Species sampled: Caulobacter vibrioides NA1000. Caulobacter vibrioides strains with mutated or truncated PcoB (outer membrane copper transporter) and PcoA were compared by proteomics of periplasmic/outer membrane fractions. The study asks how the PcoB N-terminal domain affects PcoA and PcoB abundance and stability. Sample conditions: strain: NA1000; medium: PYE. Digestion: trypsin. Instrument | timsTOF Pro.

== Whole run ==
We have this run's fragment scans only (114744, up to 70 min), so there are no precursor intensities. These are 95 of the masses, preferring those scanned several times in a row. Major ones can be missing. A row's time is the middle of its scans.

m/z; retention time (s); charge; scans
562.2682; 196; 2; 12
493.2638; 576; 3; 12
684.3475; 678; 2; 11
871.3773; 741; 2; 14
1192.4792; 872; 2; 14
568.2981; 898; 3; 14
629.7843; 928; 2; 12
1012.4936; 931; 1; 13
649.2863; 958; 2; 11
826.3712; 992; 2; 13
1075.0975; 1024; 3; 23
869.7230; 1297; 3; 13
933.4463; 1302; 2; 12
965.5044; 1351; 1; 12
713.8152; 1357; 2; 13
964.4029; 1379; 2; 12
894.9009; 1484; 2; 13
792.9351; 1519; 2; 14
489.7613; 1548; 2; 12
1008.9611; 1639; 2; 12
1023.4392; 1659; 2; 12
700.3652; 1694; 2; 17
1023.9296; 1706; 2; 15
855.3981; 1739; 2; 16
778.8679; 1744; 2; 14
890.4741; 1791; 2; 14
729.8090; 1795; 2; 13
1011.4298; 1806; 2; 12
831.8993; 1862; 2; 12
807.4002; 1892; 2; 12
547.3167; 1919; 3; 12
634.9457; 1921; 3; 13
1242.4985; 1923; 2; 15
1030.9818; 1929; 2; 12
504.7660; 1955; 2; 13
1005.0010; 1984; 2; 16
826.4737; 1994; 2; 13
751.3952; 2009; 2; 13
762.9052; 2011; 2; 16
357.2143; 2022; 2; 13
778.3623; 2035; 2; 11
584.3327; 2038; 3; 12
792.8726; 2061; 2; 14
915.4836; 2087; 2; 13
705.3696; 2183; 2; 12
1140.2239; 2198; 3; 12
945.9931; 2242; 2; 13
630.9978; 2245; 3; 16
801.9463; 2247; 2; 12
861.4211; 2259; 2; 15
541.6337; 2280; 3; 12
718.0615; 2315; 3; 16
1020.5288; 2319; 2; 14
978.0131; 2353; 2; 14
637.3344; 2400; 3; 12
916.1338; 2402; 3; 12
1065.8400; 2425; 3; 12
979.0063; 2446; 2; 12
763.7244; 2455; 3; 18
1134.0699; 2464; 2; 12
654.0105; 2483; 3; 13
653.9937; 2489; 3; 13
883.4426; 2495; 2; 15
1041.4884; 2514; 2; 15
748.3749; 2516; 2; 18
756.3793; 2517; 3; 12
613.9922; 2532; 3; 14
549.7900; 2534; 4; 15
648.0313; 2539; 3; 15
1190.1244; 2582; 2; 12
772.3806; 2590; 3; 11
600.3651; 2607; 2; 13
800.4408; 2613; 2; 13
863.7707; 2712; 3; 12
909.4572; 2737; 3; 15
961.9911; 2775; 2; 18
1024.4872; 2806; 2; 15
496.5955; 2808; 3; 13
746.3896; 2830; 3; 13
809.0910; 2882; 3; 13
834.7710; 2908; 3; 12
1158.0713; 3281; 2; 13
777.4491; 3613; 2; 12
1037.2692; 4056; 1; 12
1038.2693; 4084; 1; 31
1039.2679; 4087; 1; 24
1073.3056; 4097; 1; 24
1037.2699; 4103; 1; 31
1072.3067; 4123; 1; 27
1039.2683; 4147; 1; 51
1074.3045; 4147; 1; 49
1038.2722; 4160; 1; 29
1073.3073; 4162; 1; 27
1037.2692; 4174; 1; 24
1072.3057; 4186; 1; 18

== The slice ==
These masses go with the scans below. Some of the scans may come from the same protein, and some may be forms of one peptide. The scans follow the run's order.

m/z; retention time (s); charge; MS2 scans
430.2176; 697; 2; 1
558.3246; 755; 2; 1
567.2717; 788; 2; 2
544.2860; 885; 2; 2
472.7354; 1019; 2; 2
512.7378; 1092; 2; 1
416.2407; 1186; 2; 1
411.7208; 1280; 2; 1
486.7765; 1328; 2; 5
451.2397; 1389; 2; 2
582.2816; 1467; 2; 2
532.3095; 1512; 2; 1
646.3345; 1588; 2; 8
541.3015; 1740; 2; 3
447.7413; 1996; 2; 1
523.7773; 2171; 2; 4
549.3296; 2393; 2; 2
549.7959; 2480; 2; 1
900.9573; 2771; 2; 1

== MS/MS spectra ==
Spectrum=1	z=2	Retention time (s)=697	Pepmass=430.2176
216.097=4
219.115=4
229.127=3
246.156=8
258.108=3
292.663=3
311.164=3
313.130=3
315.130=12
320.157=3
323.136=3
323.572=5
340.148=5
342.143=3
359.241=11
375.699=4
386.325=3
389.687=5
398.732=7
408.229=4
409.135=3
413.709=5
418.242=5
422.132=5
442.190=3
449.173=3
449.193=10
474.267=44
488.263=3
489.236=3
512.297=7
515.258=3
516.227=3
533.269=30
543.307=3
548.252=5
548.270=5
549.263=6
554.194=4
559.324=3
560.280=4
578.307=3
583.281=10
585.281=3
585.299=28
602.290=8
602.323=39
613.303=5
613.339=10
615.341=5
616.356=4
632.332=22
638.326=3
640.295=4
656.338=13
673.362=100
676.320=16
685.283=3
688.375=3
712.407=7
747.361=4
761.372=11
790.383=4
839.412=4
Putative peptide: GEAQDLAR
Confidence: 95%
Labelled peaks: 673.362: y6; 474.267: y4; 602.323: y5; 585.299: y5-NH3; 656.338: y6-NH3; 315.130: internal AQD; 359.241: y3; 246.156: y2; 229.127: y2-NH3; 258.108: b3; 292.663: y5-H2O²⁺

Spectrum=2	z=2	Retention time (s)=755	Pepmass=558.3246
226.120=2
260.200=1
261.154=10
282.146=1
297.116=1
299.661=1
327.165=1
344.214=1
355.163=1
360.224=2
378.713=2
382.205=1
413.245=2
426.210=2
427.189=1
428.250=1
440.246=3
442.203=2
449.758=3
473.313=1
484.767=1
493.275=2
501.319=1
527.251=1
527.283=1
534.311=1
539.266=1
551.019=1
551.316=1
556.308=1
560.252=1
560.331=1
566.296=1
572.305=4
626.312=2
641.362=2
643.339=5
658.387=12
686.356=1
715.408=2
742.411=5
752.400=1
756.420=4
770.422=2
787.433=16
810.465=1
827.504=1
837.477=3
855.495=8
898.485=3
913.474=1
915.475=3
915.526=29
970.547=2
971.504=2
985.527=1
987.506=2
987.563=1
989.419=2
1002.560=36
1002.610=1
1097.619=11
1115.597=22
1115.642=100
Putative peptide: ISKENALVNK
Confidence: 99%
Labelled peaks: 1115.642: parent; 1002.560: y9; 915.526: y8; 787.433: y7; 658.387: y6; 261.154: y2; 855.495: b8; 643.339: b6; 756.420: b7; 572.305: b5; 449.758: y8-NH3²⁺; 898.485: y8-NH3; 440.246: b4-H2O; 837.477: b8-H2O; 493.275: y9-NH3²⁺; 626.312: b6-NH3; 641.362: y6-NH3; 360.224: y3; 378.713: b7²⁺; 985.527: y9-NH3; 473.313: y4; 827.504: a8; 428.250: b8²⁺

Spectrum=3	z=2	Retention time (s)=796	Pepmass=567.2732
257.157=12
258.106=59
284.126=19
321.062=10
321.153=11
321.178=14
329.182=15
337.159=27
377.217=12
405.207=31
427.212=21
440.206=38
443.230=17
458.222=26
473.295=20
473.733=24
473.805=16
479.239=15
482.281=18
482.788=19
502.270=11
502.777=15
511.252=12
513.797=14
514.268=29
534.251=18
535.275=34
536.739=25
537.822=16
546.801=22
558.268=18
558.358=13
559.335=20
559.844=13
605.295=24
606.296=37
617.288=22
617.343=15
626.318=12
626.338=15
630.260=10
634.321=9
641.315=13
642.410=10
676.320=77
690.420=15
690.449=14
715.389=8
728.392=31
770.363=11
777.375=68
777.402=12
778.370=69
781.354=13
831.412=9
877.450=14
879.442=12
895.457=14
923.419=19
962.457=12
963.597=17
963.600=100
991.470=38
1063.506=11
Putative peptide: AADVTAAETER
Confidence: 99%
Labelled peaks: 676.320: y6; 777.375: y7; 258.106: b3; 440.206: b5-H2O; 991.470: y9; 405.207: y3; 458.222: b5; 605.295: y5; 534.251: y4; 558.268: parent-H2O²⁺; 511.252: b6-H2O

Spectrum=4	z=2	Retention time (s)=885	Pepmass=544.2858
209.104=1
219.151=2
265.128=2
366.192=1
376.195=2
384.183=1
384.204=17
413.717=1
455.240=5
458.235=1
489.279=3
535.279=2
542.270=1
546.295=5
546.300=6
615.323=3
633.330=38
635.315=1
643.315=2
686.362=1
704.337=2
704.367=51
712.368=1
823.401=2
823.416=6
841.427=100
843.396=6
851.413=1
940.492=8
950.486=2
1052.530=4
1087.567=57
Putative peptide: FVHASGLSNR
Confidence: 99%
Labelled peaks: 841.427: y8; 1087.567: parent; 704.367: y7; 633.330: y6; 384.204: b3; 940.492: y9; 823.416: y8-H2O; 546.300: y5; 455.240: b4; 615.323: y6-H2O; 489.279: y4; 535.279: parent-H2O²⁺; 376.195: y3; 219.151: a2; 542.270: b5; 366.192: b3-H2O; 209.104: internal HA; 686.362: y7-H2O; 712.368: b7

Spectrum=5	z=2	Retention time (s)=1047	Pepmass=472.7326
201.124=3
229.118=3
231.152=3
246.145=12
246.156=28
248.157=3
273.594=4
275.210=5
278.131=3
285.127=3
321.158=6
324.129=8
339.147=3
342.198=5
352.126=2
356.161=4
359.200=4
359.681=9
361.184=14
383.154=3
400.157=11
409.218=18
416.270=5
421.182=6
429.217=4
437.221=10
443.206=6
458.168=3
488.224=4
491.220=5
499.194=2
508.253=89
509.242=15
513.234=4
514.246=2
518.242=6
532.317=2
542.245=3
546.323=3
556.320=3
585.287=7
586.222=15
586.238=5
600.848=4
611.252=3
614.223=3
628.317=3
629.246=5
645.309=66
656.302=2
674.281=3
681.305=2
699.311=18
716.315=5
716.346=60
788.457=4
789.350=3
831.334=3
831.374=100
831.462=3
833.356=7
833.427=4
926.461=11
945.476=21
Putative peptide: IDAHFDAR
Confidence: 99%
Labelled peaks: 831.374: y7; 508.253: y4; 645.309: y5; 716.346: y6; 246.156: y2; 699.311: b6; 361.184: y3; 324.129: internal DAH; 491.220: y4-NH3; 201.124: a2; 229.118: b2; 681.305: b6-H2O

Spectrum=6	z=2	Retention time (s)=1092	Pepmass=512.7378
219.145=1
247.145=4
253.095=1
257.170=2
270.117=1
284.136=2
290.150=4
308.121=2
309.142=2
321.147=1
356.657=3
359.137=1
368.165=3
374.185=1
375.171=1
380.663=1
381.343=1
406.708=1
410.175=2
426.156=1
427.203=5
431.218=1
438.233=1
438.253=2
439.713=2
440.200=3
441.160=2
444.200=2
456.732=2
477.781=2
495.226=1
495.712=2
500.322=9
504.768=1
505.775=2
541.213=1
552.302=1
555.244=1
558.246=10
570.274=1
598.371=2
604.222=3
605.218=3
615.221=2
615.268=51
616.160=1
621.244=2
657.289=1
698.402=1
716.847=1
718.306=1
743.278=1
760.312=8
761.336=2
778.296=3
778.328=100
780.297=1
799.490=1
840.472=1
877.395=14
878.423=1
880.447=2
Putative peptide: FVYGMHDR
Confidence: 99%
Labelled peaks: 778.328: y6; 615.268: y5; 877.395: y7; 558.246: y4; 760.312: y6-H2O; 427.203: y3; 247.145: b2; 290.150: y2; 368.165: b6²⁺; 410.175: y3-NH3; 219.145: a2; 541.213: y4-NH3; 253.095: internal HD; 380.663: y6-H2O²⁺

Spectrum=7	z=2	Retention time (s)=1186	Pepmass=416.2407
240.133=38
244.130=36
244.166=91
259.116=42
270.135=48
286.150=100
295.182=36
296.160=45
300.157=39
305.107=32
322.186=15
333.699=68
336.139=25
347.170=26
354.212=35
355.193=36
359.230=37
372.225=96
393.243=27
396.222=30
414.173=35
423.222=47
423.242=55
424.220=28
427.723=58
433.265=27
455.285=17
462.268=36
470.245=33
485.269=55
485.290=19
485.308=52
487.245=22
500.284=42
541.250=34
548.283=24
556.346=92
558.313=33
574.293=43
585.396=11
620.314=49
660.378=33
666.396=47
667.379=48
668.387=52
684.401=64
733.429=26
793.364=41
Putative peptide: FQALQPK
Confidence: 99%
Labelled peaks: 372.225: y3; 556.346: y5; 244.166: y2; 684.401: y6; 485.308: y4; 667.379: y6-NH3; 355.193: y3-NH3; 354.212: y3-H2O; 347.170: b3

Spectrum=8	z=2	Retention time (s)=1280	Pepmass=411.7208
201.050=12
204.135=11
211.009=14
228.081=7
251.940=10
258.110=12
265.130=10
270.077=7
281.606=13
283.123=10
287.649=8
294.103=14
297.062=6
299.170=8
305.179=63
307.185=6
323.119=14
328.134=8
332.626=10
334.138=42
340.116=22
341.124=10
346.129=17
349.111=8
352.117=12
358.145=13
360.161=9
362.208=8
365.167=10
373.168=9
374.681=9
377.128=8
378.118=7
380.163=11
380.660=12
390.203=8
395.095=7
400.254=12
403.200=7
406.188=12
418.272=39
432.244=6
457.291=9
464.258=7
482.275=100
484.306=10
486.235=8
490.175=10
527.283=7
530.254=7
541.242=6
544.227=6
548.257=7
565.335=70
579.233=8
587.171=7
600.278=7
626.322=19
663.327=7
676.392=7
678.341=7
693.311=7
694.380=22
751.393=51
Putative peptide: AGEFLTGK
Confidence: 99%
Labelled peaks: 565.335: y5; 305.179: y3; 751.393: y7; 418.272: y4; 694.380: y6; 400.254: y4-H2O; 258.110: b3; 204.135: y2; 362.208: internal FLT; 390.203: internal EFL

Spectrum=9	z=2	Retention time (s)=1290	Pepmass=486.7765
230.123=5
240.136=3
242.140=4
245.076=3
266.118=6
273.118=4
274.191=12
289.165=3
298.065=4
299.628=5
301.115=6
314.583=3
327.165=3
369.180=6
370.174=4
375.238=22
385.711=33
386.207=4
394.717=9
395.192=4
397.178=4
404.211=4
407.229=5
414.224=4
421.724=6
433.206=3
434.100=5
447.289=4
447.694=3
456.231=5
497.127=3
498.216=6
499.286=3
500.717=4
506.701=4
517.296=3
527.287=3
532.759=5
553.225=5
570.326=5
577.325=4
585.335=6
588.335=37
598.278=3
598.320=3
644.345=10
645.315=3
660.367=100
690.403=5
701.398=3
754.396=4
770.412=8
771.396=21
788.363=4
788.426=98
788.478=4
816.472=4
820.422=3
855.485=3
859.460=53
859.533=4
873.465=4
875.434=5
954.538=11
Putative peptide: LAQGDLTVR
Confidence: 98%
Labelled peaks: 660.367: y6; 788.426: y7; 859.460: y8; 385.711: y7-H2O²⁺; 375.238: y3; 771.396: y7-NH3; 274.191: y2; 394.717: y7²⁺; 770.412: y7-H2O; 421.724: y8-NH3²⁺; 585.335: y5-H2O; 301.115: internal QGD; 386.207: y7-NH3²⁺; 598.320: b6
Further peaks fit a co-eluting peptide: TGNLALDAAK, charge 2, m/z 487.27; its peaks: 273.118: b3; 404.211: y4; 517.296: y5; 570.326: b6; 588.335: y6

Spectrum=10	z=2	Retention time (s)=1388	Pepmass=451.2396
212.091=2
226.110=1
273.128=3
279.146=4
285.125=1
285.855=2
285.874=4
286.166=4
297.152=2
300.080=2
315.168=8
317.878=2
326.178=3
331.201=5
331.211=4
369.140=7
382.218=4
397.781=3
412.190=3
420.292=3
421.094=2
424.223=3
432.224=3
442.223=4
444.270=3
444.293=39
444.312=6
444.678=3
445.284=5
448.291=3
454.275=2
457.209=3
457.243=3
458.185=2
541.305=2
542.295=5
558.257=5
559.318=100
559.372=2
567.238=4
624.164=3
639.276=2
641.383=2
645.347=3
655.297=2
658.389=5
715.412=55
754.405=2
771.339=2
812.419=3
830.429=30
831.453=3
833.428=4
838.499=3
Putative peptide: ADGVDIGVR
Confidence: 99%
Labelled peaks: 559.318: y5; 715.412: y7; 444.293: y4; 830.429: y8; 658.389: y6; 542.295: y5-NH3; 331.211: y3; 812.419: y8-H2O; 541.305: y5-H2O; 458.185: b5

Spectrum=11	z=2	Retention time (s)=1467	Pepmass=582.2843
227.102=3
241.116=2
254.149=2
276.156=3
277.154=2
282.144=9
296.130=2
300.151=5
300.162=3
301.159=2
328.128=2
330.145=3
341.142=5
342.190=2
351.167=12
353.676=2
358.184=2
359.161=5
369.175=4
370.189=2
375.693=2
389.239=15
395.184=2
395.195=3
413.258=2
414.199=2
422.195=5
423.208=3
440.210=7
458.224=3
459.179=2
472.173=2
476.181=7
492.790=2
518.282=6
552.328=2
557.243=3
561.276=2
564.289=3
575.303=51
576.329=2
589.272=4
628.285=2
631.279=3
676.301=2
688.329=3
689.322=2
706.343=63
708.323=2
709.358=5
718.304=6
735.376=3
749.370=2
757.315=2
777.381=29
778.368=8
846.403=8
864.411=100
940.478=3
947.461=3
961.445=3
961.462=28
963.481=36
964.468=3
Putative peptide: EAVSAMGEIEK
Confidence: 99%
Labelled peaks: 864.411: y8; 706.343: y6; 575.303: y5; 963.481: y9; 777.381: y7; 389.239: y3; 282.144: b3-H2O; 846.403: y8-H2O; 440.210: b5-H2O; 518.282: y4; 369.175: b4-H2O; 688.329: y6-H2O; 458.224: b5; 276.156: y2; 353.676: y6²⁺; 757.315: b8-H2O; 689.322: y6-NH3

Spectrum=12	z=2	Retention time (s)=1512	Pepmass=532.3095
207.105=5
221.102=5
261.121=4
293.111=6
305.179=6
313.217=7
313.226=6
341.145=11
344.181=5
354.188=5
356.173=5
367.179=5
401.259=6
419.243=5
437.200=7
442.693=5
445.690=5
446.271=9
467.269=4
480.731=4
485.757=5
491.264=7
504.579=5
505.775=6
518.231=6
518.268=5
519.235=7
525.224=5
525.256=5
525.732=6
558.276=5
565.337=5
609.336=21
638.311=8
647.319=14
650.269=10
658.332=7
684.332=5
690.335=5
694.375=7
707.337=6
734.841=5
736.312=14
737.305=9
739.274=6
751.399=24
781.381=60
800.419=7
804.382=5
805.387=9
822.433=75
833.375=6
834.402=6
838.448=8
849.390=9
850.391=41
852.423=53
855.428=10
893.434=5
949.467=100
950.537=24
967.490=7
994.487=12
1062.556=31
Compared with scan 8, this peptide measures about 241.18 Da heavier. Recurring here: scan 8's y3, y5, y6 and y7.
Putative peptide: LKAGEFLTGK
Confidence: 99%
Labelled peaks: 822.433: y8; 751.399: y7; 950.537: y9; 694.375: y6; 313.226: b3; 305.179: y3; 565.337: y5
Further peaks fit a co-eluting peptide: LPAGDYALSR, charge 2, m/z 531.78; its peaks: 446.271: y4; 609.336: y5; 781.381: y7; 852.423: y8

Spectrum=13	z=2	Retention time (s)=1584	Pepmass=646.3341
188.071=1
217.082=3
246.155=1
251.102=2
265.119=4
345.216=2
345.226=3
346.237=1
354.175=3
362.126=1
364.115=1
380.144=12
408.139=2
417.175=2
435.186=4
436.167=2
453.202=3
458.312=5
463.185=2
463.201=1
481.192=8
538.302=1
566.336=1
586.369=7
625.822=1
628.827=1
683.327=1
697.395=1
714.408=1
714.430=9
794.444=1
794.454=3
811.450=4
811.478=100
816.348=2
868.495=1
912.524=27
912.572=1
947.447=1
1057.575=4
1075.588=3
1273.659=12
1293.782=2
Putative peptide: TDYTPQQIVAR
Confidence: 99%
Labelled peaks: 811.478: y7; 912.524: y8; 380.144: b3; 714.430: y6; 481.192: b4; 586.369: y5; 458.312: y4; 1057.575: y9-H2O; 265.119: internal YT; 217.082: b2; 1075.588: y9; 345.226: y3; 354.175: internal PQQ; 794.454: y7-NH3; 463.185: b4-H2O; 816.348: b7-H2O; 246.155: y2; 538.302: y9²⁺; 697.395: y6-NH3; 947.447: b8

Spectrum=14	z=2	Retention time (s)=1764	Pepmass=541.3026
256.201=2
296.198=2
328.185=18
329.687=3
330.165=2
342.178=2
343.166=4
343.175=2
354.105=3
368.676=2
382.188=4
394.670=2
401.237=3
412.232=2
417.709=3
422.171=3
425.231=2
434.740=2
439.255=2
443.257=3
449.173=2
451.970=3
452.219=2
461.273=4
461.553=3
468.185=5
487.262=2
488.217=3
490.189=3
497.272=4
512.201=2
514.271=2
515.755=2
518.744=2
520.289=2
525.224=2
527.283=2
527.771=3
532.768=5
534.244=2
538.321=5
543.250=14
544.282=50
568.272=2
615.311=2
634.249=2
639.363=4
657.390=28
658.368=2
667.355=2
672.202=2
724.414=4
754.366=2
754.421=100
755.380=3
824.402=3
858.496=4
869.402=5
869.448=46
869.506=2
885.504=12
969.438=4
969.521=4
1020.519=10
Putative peptide: IVDPLGGAPSR
Confidence: 99%
Labelled peaks: 754.421: y8; 544.282: y6; 869.448: y9; 328.185: b3; 538.321: b5; 639.363: y7-H2O; 425.231: b4; 487.262: y5; 342.178: y3-NH3; 412.232: y4-H2O

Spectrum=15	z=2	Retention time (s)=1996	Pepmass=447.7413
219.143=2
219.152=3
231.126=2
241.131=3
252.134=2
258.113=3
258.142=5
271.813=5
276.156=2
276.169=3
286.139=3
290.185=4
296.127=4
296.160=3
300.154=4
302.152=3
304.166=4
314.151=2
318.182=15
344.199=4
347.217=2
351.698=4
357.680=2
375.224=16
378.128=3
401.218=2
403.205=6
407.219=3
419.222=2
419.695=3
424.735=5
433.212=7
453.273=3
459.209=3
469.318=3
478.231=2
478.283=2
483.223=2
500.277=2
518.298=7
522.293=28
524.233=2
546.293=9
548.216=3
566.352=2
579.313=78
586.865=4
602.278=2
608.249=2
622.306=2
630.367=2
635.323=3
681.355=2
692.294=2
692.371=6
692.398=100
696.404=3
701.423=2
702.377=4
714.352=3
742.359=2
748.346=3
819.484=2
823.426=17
Putative peptide: AMLGFVEK
Confidence: 99%
Labelled peaks: 692.398: y6; 579.313: y5; 522.293: y4; 375.224: y3; 318.182: internal LGF; 433.212: internal GFVE; 258.142: y2-H2O; 304.166: internal GFV; 302.152: internal MLG; 276.156: y2

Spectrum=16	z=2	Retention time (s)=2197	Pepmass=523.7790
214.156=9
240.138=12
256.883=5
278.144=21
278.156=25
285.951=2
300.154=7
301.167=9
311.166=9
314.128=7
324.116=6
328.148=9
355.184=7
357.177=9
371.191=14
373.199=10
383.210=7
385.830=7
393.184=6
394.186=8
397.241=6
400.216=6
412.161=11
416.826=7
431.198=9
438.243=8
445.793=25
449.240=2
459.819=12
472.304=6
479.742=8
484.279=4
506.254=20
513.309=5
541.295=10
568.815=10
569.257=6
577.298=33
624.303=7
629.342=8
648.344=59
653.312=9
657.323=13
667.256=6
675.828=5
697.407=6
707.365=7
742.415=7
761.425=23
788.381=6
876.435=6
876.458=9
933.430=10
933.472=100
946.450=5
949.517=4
Putative peptide: IGDLAALDMK
Confidence: 99%
Labelled peaks: 933.472: y9; 648.344: y6; 577.298: y5; 278.156: y2; 761.425: y7; 541.295: b6; 357.177: internal GDLA; 431.198: internal ALDM; 876.458: y8; 393.184: y3; 513.309: a6

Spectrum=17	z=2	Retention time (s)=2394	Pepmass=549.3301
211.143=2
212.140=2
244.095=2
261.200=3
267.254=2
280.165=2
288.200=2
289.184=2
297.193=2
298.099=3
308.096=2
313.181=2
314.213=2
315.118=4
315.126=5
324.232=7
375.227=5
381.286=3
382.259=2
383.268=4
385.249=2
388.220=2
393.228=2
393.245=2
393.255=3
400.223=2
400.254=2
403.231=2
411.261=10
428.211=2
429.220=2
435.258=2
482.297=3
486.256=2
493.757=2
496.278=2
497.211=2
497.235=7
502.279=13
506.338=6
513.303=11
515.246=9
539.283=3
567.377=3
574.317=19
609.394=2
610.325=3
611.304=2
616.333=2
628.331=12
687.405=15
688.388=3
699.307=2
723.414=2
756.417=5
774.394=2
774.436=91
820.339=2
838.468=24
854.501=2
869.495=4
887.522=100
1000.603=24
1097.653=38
Putative peptide: PLISLAQDIK
Confidence: 99%
Labelled peaks: 887.522: y8; 774.436: y7; 1097.653: parent; 1000.603: y9; 838.468: b8; 574.317: y5; 687.405: y6; 411.261: b4; 324.232: b3; 506.338: b5-H2O; 375.227: y3; 383.268: a4; 486.256: y4-NH3; 435.258: y8-H2O²⁺; 211.143: b2; 244.095: internal QD; 428.211: internal LAQD

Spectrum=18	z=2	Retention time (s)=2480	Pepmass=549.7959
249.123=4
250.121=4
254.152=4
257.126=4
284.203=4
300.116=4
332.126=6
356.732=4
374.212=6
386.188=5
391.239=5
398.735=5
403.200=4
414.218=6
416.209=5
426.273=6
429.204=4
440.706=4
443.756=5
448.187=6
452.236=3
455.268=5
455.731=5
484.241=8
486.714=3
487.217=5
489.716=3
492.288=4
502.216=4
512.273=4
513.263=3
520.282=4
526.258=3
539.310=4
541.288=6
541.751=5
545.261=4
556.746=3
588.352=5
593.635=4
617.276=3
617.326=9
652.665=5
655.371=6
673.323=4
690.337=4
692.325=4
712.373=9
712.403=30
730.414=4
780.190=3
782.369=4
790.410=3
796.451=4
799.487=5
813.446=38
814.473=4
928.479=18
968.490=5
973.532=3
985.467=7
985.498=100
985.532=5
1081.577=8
Putative peptide: IGDTGLTFFK
Confidence: 99%
Labelled peaks: 985.498: y9; 813.446: y7; 712.403: y6; 928.479: y8; 484.241: y9-H2O²⁺; 541.288: parent-NH3²⁺; 655.371: y5; 455.731: y8-H2O²⁺; 249.123: internal TF

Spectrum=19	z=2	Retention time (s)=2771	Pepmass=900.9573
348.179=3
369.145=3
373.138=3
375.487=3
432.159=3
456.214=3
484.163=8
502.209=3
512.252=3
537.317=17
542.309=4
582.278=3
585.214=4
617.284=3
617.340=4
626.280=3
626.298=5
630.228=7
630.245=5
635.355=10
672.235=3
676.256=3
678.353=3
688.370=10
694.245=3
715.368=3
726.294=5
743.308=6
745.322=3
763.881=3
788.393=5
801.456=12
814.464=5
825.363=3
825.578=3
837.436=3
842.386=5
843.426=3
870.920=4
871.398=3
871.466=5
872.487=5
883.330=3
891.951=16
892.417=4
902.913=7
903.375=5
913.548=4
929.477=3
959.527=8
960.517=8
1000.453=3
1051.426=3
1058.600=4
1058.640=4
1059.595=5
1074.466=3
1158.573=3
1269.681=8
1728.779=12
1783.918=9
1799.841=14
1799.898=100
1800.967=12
Putative peptide: QEQDEIVSALANSLQR
Confidence: 90%
Labelled peaks: 891.951: parent-H2O²⁺; 801.456: y7; 688.370: y6; 484.163: b4-NH3; 959.527: y9; 743.308: b6; 842.386: b7; 630.245: b5; 872.487: y8; 1059.595: y10 13C; 726.294: b6-NH3; 617.340: y5; 1058.600: y10; 825.363: b7-NH3; 369.145: b3-NH3; 373.138: internal EQD; 763.881: y14-NH3²⁺; 1000.453: b9

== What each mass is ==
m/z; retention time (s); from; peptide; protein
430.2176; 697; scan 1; GEAQDLAR; Methyl-accepting chemotaxis protein (A0A0H3C7A0)
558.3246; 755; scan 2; ISKENALVNK; prmA
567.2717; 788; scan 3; AADVTAAETER; Methyl-accepting chemotaxis protein (A0A0H3C7A0)
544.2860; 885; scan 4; FVHASGLSNR; prmA
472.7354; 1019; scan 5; IDAHFDAR; Methyl-accepting chemotaxis protein (A0A0H3C7A0)
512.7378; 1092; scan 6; FVYGMHDR; prmA
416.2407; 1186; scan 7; FQALQPK; ctaG
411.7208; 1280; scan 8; AGEFLTGK; Methyl-accepting chemotaxis protein (A0A0H3C7A0)
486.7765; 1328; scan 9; LAQGDLTVR; Methyl-accepting chemotaxis protein (A0A0H3C7A0)
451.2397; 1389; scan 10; ADGVDIGVR; N-carbamoyl-L-amino acid hydrolase (A0A0H3CAG9)
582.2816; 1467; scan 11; EAVSAMGEIEK; Methyl-accepting chemotaxis protein (A0A0H3C7A0)
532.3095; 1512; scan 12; LKAGEFLTGK; Methyl-accepting chemotaxis protein (A0A0H3C7A0)
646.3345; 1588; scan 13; TDYTPQQIVAR; prmA
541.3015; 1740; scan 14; IVDPLGGAPSR; ctaG
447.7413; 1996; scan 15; AMLGFVEK; N-carbamoyl-L-amino acid hydrolase (A0A0H3CAG9)
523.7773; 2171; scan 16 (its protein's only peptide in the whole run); IGDLAALDMK; Uncharacterized protein (A0A0H3C4R2) (rests on one peptide)
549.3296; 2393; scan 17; PLISLAQDIK; prmA
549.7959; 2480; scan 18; IGDTGLTFFK; ctaG
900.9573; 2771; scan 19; QEQDEIVSALANSLQR; Methyl-accepting chemotaxis protein (A0A0H3C7A0)

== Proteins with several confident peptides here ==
- Scans 1, 3, 5, 8, 9, 11, 12 and 19: 8 peptides of Methyl-accepting chemotaxis protein (CCNA_01727, A0A0H3C7A0). These scans cover residues 86-95, 129-139, 151-183, 281-291 and 438-445 of its 501 residues.
- Scans 2, 4, 6, 13 and 17: 5 peptides of Ribosomal protein L11 methyltransferase (prmA, Q9A838). These scans cover residues 2-12, 101-108, 187-196, 201-210 and 229-238 of its 288 residues.
- Scans 7, 14 and 18: 3 peptides of Cytochrome c oxidase assembly protein CtaG (ctaG, A0A0H3CBS6). These scans cover residues 89-95, 100-109 and 204-214 of its 216 residues.
- Scans 10 and 15: 2 peptides of N-carbamoyl-L-amino acid hydrolase (CCNA_02686, A0A0H3CAG9). These scans cover residues 2-10 and 403-410 of its 427 residues.